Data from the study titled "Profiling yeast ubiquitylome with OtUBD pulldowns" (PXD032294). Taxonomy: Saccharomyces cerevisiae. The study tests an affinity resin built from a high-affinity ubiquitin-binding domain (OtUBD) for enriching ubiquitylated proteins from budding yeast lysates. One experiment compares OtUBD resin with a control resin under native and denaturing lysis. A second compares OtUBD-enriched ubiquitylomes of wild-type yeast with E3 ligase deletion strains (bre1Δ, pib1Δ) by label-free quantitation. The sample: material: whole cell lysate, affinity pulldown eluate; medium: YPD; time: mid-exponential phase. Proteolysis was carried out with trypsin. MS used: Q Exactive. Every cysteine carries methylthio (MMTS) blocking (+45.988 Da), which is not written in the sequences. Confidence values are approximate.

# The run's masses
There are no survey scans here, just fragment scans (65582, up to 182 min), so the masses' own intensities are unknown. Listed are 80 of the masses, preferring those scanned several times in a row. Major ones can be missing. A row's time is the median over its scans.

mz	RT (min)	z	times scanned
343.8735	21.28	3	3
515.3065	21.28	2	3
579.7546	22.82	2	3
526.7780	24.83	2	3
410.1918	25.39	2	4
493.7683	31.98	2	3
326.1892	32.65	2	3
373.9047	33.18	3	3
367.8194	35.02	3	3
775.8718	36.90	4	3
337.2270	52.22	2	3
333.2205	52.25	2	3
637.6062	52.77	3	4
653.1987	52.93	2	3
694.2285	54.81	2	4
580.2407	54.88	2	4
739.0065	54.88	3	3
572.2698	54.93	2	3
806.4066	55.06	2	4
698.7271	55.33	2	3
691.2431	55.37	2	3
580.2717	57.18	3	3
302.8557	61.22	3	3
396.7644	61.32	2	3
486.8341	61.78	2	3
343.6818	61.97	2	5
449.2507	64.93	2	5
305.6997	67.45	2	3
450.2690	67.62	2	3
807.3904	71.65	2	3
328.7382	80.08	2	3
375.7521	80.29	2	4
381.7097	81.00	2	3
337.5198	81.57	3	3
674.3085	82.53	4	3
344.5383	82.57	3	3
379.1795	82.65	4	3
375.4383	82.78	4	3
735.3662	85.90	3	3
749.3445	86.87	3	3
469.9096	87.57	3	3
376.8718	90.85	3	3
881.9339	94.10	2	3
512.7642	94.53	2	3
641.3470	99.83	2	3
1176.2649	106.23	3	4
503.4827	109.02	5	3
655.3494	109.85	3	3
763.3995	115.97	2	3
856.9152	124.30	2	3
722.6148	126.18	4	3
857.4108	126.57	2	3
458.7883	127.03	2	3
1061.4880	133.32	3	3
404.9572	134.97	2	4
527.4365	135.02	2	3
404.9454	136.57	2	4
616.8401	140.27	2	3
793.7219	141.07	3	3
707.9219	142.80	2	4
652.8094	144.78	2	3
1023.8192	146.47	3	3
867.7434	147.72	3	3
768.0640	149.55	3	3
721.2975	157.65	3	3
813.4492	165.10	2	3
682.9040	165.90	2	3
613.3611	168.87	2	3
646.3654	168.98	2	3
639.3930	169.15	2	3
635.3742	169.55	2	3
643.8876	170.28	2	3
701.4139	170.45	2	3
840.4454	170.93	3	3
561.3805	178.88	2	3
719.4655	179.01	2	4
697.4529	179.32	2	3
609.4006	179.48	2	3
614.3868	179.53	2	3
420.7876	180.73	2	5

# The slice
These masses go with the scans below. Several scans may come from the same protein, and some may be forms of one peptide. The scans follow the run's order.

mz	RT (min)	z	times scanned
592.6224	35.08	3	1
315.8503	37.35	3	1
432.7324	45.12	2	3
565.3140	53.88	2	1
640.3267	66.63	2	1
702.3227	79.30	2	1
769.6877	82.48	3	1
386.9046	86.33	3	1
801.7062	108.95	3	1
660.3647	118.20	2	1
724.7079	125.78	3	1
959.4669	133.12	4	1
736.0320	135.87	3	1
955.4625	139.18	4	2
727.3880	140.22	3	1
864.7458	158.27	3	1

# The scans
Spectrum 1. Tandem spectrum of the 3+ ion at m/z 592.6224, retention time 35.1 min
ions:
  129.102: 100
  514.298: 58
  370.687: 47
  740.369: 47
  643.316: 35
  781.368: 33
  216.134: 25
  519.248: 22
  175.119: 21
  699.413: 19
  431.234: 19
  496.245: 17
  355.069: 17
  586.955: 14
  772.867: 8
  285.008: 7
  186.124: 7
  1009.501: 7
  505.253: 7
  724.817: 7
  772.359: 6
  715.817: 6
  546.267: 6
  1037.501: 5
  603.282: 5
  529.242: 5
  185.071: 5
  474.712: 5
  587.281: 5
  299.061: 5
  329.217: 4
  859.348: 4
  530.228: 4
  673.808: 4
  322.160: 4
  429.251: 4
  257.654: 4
Annotated peaks: no assignments
Match: no reliable match

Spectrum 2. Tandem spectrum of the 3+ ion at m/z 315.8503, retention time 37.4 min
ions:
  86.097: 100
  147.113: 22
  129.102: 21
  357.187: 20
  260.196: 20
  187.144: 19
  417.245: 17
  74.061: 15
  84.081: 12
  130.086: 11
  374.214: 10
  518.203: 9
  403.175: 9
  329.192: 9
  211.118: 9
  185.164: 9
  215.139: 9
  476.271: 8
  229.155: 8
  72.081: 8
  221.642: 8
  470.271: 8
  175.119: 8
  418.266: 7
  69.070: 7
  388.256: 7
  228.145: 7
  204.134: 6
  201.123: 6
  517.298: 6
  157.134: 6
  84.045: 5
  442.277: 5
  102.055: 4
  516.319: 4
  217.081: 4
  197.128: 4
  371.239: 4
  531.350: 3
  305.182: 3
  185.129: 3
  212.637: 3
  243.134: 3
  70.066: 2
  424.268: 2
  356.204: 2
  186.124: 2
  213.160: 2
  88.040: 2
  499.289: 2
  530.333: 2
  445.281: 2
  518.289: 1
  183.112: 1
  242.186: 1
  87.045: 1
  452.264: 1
Annotated peaks:
y1 +K 147.113
y1++ 74.061
y2 +I 260.196
y4 +TD 476.271
b2 +AR 228.145
b3 +E 357.187
b4 +I 470.271
y1-H2O 129.102
y1-NH3 130.086
y2-H2O 242.186
b2-NH3 211.118
b4-H2O 452.264
a3 329.192
a4 442.277
internal-IT-CO 187.144
internal-IT-H2O 197.128
internal-IT 215.139
internal-TD 217.081
internal-EI 243.134
immonium E-H2O 84.045
immonium K-NH3 84.081
immonium L/I 86.097
immonium D 88.040
immonium E 102.055
Match: AREITDIK
Conf.: near certain
Protein: Large ribosomal subunit protein eL38 (RPL38, P49167)

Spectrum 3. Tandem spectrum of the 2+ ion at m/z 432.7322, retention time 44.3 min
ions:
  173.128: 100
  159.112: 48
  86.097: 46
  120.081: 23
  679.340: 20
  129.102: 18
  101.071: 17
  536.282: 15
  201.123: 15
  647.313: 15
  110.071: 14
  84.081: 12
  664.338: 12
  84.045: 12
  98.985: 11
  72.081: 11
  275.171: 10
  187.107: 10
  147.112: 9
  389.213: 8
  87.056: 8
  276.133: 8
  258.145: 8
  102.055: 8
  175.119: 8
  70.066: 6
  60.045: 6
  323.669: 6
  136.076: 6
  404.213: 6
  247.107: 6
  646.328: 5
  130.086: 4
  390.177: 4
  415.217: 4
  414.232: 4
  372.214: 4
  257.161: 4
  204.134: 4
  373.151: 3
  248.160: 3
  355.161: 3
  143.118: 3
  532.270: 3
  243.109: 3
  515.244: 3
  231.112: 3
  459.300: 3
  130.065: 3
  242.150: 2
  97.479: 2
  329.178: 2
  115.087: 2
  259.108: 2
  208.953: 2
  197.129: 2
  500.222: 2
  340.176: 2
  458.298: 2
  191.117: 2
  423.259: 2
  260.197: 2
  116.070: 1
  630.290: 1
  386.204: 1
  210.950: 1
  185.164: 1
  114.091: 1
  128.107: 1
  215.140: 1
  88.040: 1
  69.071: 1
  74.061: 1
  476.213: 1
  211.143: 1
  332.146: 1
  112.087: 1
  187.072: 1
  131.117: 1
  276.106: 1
Annotated peaks:
y1 +K 147.112
y2 +Q 275.171
y3 +N 389.213
y4 +F 536.282
y5 +Q 664.338
b2 +SL 201.123
b3 +Q 329.178
y1-H2O 129.102
y1-NH3 130.086
y2-H2O 257.161
y2-NH3 258.145
y5-NH3 647.313
a1 60.045
a2 173.128
internal-LQ 242.150
internal-NQ 243.109
internal-QF 276.133
internal-QFN 390.177
immonium Q-NH3 84.045
immonium K-NH3 84.081
immonium L/I 86.097
immonium N 87.056
immonium Q 101.071
immonium F 120.081
Match: SLQFNQK
Conf.: near certain
Protein: Peroxisomal targeting signal receptor (PEX5, P35056)

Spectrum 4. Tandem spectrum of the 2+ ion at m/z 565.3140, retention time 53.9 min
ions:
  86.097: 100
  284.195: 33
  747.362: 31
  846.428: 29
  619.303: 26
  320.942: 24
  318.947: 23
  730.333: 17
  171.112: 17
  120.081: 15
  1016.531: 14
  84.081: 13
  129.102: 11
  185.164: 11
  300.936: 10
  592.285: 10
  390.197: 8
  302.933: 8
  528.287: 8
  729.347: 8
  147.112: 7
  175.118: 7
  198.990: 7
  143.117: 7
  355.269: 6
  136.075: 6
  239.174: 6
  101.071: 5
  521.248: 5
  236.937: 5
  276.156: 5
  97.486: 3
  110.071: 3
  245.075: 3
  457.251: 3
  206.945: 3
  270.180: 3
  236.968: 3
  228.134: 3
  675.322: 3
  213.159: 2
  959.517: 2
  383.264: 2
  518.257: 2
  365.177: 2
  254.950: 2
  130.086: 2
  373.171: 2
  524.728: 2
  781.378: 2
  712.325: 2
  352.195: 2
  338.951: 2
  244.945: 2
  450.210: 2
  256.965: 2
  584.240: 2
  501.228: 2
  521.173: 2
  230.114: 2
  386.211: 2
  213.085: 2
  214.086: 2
Annotated peaks:
y1 +K 147.112
y2 +E 276.156
y3 +N 390.197
y4 +Q 518.257
y5 +T 619.303
y6 +Q 747.362
y7 +V 846.428
y8 +L 959.517
y9 +G 1016.531
b2 +LG 171.112
b3 +L 284.195
b4 +V 383.264
y1-H2O 129.102
y1-NH3 130.086
y3-NH3 373.171
y4-NH3 501.228
y6-H2O 729.347
y6-NH3 730.333
y6-H2O++ 365.177
a2 143.117
a4 355.269
internal-LV-CO 185.164
internal-LV 213.159
internal-VQ 228.134
internal-QT 230.114
internal-GLV 270.180
immonium K-NH3 84.081
immonium L/I 86.097
immonium Q 101.071
Match: LGLVQTQNEK
Conf.: near certain
Protein: Peroxisomal targeting signal receptor (PEX5, P35056)

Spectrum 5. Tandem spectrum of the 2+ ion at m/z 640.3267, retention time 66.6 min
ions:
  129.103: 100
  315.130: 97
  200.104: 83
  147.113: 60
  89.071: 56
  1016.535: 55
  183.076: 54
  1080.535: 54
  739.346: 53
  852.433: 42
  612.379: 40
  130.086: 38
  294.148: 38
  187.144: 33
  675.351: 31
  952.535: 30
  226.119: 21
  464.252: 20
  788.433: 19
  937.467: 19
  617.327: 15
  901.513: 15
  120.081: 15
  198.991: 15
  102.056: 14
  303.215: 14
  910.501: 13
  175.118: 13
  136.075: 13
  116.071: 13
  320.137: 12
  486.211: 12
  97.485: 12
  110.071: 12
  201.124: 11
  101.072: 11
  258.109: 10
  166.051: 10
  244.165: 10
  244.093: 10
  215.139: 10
Annotated peaks:
y1 +K 147.113
y2 +M(ox) 294.148
y4 +GI 464.252
y6 +M(ox)Q 739.346
y7 +I 852.433
y9 +DL 1080.535
b2 +AQ 200.104
b3 +D 315.130
y1-H2O 129.103
y1-NH3 130.086
y6-CH4SO 675.351
y7-CH4SO 788.433
y8-CH4SO 901.513
b2-NH3 183.076
internal-QD 244.093
immonium Q 101.072
Match: AQDLIM(ox)QGIM(ox)K
Conf.: very likely
Protein: Nicotinate phosphoribosyltransferase (NPT1, P39683)

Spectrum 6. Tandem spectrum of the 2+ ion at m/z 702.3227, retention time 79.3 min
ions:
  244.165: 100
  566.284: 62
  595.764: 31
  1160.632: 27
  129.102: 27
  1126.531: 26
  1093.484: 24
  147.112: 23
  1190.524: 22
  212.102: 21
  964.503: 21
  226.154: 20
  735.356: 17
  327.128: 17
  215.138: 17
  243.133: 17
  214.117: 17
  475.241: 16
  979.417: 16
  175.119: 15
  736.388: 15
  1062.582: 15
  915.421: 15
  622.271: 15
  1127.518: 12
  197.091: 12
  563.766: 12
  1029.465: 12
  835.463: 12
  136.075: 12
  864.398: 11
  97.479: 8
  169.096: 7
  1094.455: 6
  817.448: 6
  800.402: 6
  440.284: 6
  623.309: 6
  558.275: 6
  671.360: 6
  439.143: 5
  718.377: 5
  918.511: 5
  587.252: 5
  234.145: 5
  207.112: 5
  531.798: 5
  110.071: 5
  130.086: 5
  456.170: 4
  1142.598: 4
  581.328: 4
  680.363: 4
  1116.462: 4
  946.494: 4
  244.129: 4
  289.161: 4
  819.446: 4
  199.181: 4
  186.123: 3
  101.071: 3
Annotated peaks:
y1 +R 175.119
y2 +N 289.161
y3 +W 475.241
y4 +M(ox) 622.271
y5 +L 735.356
y6 +E 864.398
y7 +D 979.417
y8 +N 1093.484
y9 +P 1190.524
y9++ 595.764
b2 +VN 214.117
y4-CH4SO 558.275
y5-CH4SO 671.360
y6-CH4SO 800.402
y7-CH4SO 915.421
y8-CH4SO 1029.465
y9-CH4SO++ 563.766
y9-NH3++ 587.252
b2-NH3 197.091
a2 186.123
internal-PND 327.128
internal-PNDE 456.170
Match: VNPNDELM(ox)WNR
Conf.: near certain
Protein: Peroxisomal targeting signal receptor (PEX5, P35056)

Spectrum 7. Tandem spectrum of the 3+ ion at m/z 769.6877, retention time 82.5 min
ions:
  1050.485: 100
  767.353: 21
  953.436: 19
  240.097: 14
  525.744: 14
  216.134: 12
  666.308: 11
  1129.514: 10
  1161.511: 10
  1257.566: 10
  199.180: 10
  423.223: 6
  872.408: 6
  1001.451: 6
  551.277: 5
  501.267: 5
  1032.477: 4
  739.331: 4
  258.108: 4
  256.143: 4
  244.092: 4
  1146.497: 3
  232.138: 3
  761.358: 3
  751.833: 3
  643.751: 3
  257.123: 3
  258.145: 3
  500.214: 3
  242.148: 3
Annotated peaks:
y3 +FEK 423.223
y4 +Q 551.277
y5 +D 666.308
y6 +T 767.353
y7 +W 953.436
y8 +P 1050.485
y8++ 525.744
b2 +SK 216.134
b5 +EGV 501.267
b8 +NEQ 872.408
b9 +E 1001.451
b10 +Q 1129.514
b11 +Q 1257.566
y2-H2O 258.145
y8-H2O 1032.477
y9-NH3 1161.511
internal-EQ-H2O 240.097
internal-NE 244.092
internal-QQ 257.123
internal-EQ 258.108
internal-PWTD 500.214
Match: SKEGVNEQEQQPWTDQFEK
Conf.: near certain
Protein: Peroxisomal targeting signal receptor (PEX5, P35056)

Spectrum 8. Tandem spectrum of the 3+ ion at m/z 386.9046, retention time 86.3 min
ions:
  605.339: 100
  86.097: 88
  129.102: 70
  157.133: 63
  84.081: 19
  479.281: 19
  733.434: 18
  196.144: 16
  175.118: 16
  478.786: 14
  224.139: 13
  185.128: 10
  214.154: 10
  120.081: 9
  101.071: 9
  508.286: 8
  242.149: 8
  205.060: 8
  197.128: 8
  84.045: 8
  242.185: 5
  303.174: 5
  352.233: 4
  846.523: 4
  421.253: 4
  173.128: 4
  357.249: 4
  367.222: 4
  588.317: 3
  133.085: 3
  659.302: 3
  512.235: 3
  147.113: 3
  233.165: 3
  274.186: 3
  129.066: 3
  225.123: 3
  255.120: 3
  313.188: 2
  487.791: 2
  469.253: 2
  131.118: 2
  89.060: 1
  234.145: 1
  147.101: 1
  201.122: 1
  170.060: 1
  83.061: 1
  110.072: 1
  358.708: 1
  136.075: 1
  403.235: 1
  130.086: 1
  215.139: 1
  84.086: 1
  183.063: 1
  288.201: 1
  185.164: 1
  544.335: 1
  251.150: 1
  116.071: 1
Annotated peaks:
y1 +R 175.118
y2 +V 274.186
y3 +F 421.253
y4 +S 508.286
y5 +P 605.339
y5++ 303.174
y6 +K 733.434
y6++ 367.222
y7 +L 846.523
y8++ +Q 487.791
y9++ +L 544.335
b2 +AL 185.128
b3 +Q 313.188
y5-NH3 588.317
y6-NH3++ 358.708
y8-H2O++ 478.786
y8-NH3++ 479.281
a2 157.133
internal-LQ-CO 214.154
internal-LQ 242.149
internal-LK 242.185
immonium Q-NH3 84.045
immonium K-NH3 84.081
immonium L/I 86.097
immonium Q 101.071
immonium F 120.081
Match: ALQLKPSFVR
Conf.: near certain
Protein: Peroxisomal targeting signal receptor (PEX5, P35056)

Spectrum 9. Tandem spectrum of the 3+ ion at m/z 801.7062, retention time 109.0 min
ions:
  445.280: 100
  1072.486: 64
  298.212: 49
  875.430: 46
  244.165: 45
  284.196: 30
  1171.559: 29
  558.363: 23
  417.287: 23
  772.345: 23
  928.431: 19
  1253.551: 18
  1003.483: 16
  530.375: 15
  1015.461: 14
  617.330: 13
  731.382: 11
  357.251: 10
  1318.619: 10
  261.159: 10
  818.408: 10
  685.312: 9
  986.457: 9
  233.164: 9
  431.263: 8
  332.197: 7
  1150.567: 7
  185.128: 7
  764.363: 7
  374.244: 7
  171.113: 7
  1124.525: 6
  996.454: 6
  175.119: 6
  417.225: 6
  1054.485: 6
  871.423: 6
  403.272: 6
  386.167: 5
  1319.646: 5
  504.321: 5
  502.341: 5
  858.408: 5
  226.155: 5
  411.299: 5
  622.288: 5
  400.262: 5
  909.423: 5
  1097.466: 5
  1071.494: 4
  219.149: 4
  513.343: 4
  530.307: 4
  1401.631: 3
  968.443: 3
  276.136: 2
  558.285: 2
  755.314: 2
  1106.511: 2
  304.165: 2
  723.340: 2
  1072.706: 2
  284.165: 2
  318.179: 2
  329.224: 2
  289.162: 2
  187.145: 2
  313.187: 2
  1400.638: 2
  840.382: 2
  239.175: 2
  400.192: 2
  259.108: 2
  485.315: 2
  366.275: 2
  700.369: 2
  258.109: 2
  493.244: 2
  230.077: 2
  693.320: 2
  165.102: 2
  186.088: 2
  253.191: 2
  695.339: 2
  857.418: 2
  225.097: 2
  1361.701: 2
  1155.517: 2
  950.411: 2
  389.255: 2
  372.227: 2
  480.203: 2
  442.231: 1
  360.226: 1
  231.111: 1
Annotated peaks:
y1 +R 175.119
y2 +N 289.162
y3 +Q 417.225
y4 +I 530.307
y5 +S 617.330
y6 +N 731.382
y7 +S 818.408
y8 +G 875.430
y9 +Q 1003.483
y10 +F 1150.567
b4 386.167
b7 +ISH 723.340
b8 +W 909.423
b9 +S 996.454
b10 +Q 1124.525
b11 +E 1253.551
b12 +F 1400.638
y3-NH3 400.192
y8-H2O 857.418
y8-NH3 858.408
y9-NH3 986.457
y9-H2O++ 493.244
y12-H2O++ 695.339
b10-H2O 1106.511
internal-VNDI 442.231
b12 isotope 1401.631
Match: GVNDISHWSQEFQGSNSIQNR
Conf.: near certain
Protein: Peroxisomal targeting signal receptor (PEX5, P35056)

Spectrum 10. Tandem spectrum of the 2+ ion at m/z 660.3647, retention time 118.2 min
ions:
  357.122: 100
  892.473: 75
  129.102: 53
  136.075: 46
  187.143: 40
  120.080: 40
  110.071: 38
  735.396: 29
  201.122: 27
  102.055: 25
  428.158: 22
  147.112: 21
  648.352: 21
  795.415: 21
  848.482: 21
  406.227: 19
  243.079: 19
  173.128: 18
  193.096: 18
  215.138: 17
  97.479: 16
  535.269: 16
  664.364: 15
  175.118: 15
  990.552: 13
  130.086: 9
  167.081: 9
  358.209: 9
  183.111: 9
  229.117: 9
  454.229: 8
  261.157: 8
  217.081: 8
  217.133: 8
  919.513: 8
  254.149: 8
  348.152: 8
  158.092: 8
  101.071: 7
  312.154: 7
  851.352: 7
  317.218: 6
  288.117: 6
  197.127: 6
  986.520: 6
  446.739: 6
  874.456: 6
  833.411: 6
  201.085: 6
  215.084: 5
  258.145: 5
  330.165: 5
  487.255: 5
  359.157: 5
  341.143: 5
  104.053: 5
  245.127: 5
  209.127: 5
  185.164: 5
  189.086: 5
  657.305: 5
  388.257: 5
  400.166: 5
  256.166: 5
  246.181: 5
Annotated peaks:
y1 +K 147.112
y2 +V 246.181
y3 +A 317.218
y4 +A 388.257
y6 +FE 664.364
y7 +A 735.396
y8 +L 848.482
y9 +A 919.513
y10 +A 990.552
b2 +LS 201.122
b3 +E 330.165
y1-H2O 129.102
y1-NH3 130.086
b2-H2O 183.111
b3-H2O 312.154
b5-H2O 454.229
a2 173.128
internal-AAL 256.166
internal-SEA 288.117
internal-AFE 348.152
internal-SEAA 359.157
immonium E 102.055
immonium F 120.080
Match: LSEAALAFEAAVK
Conf.: near certain
Protein: Peroxisomal targeting signal receptor (PEX5, P35056)

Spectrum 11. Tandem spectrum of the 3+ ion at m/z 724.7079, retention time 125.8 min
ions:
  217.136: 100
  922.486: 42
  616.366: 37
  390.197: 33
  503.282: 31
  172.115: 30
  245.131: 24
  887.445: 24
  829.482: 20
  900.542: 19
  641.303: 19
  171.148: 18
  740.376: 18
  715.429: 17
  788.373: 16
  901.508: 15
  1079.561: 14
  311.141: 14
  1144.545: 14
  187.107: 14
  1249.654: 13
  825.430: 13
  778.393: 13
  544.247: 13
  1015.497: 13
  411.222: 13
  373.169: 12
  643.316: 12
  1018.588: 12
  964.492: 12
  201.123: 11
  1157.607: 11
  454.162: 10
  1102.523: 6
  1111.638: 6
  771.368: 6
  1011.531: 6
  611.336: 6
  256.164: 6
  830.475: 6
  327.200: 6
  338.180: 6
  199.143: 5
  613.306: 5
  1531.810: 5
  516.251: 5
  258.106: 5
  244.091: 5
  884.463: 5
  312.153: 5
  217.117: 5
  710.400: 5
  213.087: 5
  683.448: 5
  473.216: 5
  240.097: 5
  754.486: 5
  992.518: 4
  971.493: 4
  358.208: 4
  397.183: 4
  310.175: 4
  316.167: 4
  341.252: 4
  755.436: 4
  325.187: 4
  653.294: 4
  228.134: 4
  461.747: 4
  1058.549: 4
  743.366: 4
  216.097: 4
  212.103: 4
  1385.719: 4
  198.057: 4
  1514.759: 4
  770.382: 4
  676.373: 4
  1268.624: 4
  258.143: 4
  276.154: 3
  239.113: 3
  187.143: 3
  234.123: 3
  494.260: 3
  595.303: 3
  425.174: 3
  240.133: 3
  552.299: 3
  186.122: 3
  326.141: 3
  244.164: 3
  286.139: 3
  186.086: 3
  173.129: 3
Annotated peaks:
y2 +YK 310.175
y3 +T 411.222
y5 +TV 611.336
y6 +V 710.400
y7 +D 825.430
y8 +P 922.486
y8++ 461.747
b6 641.303
b7 +V 740.376
b8 +F 887.445
b10 +TN 1102.523
b6-H2O++ 312.153
b7-CH4SO 676.373
a2 187.143
a6 613.306
Match: ITM(ox)HAAVFTNFPDVTVTYK picked at isotope +1
Conf.: very likely
Protein: Nicotinate phosphoribosyltransferase (NPT1, P39683)

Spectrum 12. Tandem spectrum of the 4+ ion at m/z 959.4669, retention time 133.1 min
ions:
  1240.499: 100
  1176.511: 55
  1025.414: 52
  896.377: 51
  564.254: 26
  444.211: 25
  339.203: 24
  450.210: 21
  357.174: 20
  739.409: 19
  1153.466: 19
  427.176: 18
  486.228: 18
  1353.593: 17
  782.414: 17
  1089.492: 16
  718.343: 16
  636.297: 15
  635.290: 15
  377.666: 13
Annotated peaks:
y3 +M(ox)QR 450.210
y4 +N 564.254
y5 +A 635.290
y7 +NM(ox) 896.377
y8 +E 1025.414
y9 +Q 1153.466
y10 +S 1240.499
y11 +I 1353.593
b3 +LNE 357.174
b4 +S 444.211
b7 +PLQ 782.414
y10-CH4SO 1176.511
b4-NH3 427.176
internal-PLQ 339.203
Match: LNESPLQGTNKPGISEAFISNVNAISQENM(ox)ANM(ox)QR
Conf.: very likely
Protein: Peroxisomal targeting signal receptor (PEX5, P35056)

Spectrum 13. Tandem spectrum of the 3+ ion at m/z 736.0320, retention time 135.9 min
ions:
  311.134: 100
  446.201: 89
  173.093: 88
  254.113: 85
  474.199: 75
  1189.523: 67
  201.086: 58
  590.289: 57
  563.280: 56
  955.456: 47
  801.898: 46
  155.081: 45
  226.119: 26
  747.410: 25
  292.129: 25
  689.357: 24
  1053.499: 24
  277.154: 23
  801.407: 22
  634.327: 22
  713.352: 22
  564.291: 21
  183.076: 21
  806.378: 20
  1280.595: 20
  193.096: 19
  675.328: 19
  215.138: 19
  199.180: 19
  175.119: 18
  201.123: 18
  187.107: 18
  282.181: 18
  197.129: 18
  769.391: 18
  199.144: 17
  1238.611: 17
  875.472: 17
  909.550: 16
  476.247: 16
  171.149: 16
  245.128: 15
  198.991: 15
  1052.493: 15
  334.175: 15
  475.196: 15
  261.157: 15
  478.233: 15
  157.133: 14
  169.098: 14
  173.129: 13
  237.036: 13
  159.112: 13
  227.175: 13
Annotated peaks:
y2 +NK 261.157
y4 +TN 476.247
y5 +N 590.289
y6 +V 689.357
y8 +HE 955.456
y8++ 478.233
y10 +SM(ox) 1189.523
y14++ 801.407
b2 +EA 201.086
y11-CH4SO 1238.611
b2-H2O 183.076
b3-H2O 254.113
b4-H2O 311.134
b5-H2O 474.199
a2 173.093
internal-SV-CO 159.112
internal-SV-H2O 169.098
internal-LS-CO 173.129
internal-SV 187.107
internal-LL-CO 199.180
internal-LS 201.123
internal-LL 227.175
internal-YL 277.154
internal-AGY 292.129
internal-GYL 334.175
Match: EAAGYLLSVLSM(ox)HEVNTNNK
Conf.: very likely
Protein: Peroxisomal targeting signal receptor (PEX5, P35056)

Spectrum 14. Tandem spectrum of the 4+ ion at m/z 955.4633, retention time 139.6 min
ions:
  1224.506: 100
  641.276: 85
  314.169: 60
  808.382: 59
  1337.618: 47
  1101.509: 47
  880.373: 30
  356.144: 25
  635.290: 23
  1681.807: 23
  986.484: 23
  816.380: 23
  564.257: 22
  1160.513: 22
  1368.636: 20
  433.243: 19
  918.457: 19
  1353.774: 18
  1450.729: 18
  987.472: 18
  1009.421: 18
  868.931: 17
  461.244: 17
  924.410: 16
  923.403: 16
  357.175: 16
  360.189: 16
Compared with scan 12, this peptide measures about 16.01 Da lighter. Recurring here: scan 12's b3, y4 and y5. Shifted by that mass: that scan's y7 to 880.373, y8 to 1009.421, y10 to 1224.506.
Annotated peaks:
y4 564.257
y5 +A 635.290
y7 +NM 880.373
y8 +E 1009.421
y10 +SQ 1224.506
b3 +LNE 357.175
b17++ 868.931
y7-CH4SO 816.380
y10-CH4SO 1160.513
Match: LNESPLQGTNKPGISEAFISNVNAISQENMANM(ox)QR
Conf.: toss-up
Protein: Peroxisomal targeting signal receptor (PEX5, P35056), if the peptide is right

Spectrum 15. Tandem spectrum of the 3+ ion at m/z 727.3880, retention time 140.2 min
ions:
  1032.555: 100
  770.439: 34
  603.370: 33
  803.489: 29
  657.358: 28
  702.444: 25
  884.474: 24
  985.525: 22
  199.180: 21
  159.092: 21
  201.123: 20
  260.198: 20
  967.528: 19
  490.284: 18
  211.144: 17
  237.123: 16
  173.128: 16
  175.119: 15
Annotated peaks:
y2 +LK 260.198
y4 +ET 490.284
y5 +I 603.370
y6 +V 702.444
y7 +T 803.489
y9 +ND 1032.555
b7 657.358
b8 +L 770.439
b9 +N 884.474
b10 +T 985.525
b10-H2O 967.528
internal-SL-CO 173.128
internal-SL 201.123
Match: KGDVGSLLNTYNDTVIETLK
Conf.: near certain
Protein: Peroxisomal targeting signal receptor (PEX5, P35056)

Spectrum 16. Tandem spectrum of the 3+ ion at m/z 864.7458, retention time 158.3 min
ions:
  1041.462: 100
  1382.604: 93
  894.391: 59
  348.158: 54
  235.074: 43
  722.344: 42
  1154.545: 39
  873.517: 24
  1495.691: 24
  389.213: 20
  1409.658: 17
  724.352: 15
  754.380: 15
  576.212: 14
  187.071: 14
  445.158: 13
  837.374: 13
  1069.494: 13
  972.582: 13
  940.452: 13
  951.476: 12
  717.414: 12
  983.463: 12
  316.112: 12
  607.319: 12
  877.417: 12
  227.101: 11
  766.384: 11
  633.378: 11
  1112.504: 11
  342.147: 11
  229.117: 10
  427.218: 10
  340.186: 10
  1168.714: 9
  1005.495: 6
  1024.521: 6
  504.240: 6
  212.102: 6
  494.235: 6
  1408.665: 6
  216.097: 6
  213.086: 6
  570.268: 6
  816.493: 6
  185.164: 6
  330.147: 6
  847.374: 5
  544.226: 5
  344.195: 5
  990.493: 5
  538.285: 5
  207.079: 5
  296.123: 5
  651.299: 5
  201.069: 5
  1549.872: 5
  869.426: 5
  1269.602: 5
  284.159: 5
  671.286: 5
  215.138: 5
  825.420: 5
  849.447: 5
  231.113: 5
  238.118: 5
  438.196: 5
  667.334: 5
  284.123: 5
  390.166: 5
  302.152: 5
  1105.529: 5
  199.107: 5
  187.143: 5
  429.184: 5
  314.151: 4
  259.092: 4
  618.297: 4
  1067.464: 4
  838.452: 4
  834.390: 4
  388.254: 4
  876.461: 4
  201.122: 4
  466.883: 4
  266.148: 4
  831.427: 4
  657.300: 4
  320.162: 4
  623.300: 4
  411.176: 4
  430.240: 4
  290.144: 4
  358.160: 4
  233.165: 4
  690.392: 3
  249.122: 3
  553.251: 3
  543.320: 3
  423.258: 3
Annotated peaks:
y3 +YLK 423.258
y4 +D 538.285
y5 +E 667.334
y6 +G 724.352
y8 +NL 951.476
y12 1409.658
y18++ 1024.521
b2 +DA 187.071
b3 +E 316.112
b4 +E 445.158
b5 +V 544.226
b6 +L 657.300
Match: DAEEVLPSELVN(deam)DDLNLGEDYLK picked at isotope +1
Conf.: very likely
Protein: Peroxisomal targeting signal receptor (PEX5, P35056)

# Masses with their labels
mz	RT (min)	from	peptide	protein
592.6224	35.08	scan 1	no label	-
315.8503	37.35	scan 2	AREITDIK	RPL38
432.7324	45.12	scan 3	SLQFNQK	PEX5
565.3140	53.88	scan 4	LGLVQTQNEK	PEX5
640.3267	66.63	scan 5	AQDLIM(ox)QGIM(ox)K	NPT1
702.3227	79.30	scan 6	VNPNDELM(ox)WNR	PEX5
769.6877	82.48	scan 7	SKEGVNEQEQQPWTDQFEK	PEX5
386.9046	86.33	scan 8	ALQLKPSFVR	PEX5
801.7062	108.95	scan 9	GVNDISHWSQEFQGSNSIQNR	PEX5
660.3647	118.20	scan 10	LSEAALAFEAAVK	PEX5
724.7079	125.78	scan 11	ITM(ox)HAAVFTNFPDVTVTYK picked at isotope +1	NPT1
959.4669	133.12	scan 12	LNESPLQGTNKPGISEAFISNVNAISQENM(ox)ANM(ox)QR	PEX5
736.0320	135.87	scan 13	EAAGYLLSVLSM(ox)HEVNTNNK	PEX5
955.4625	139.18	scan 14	LNESPLQGTNKPGISEAFISNVNAISQENMANM(ox)QR (uncertain)	PEX5, if the peptide is right
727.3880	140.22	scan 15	KGDVGSLLNTYNDTVIETLK	PEX5
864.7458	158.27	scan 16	DAEEVLPSELVN(deam)DDLNLGEDYLK picked at isotope +1	PEX5

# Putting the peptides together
- Scans 3, 4, 6, 7, 8, 9, 10, 12, 13, 15 and 16: 11 peptides of Peroxisomal targeting signal receptor (PEX5, P35056). These scans cover residues 25-31, 36-70, 113-133, 192-210, 267-289, 329-341, 353-362, 486-496, 517-526 and 543-582 of its 612 residues. Scan 14 may belong here too.
- Scans 5 and 11: 2 peptides of Nicotinate phosphoribosyltransferase (NPT1, P39683). These scans cover residues 17-35 and 187-197 of its 429 residues.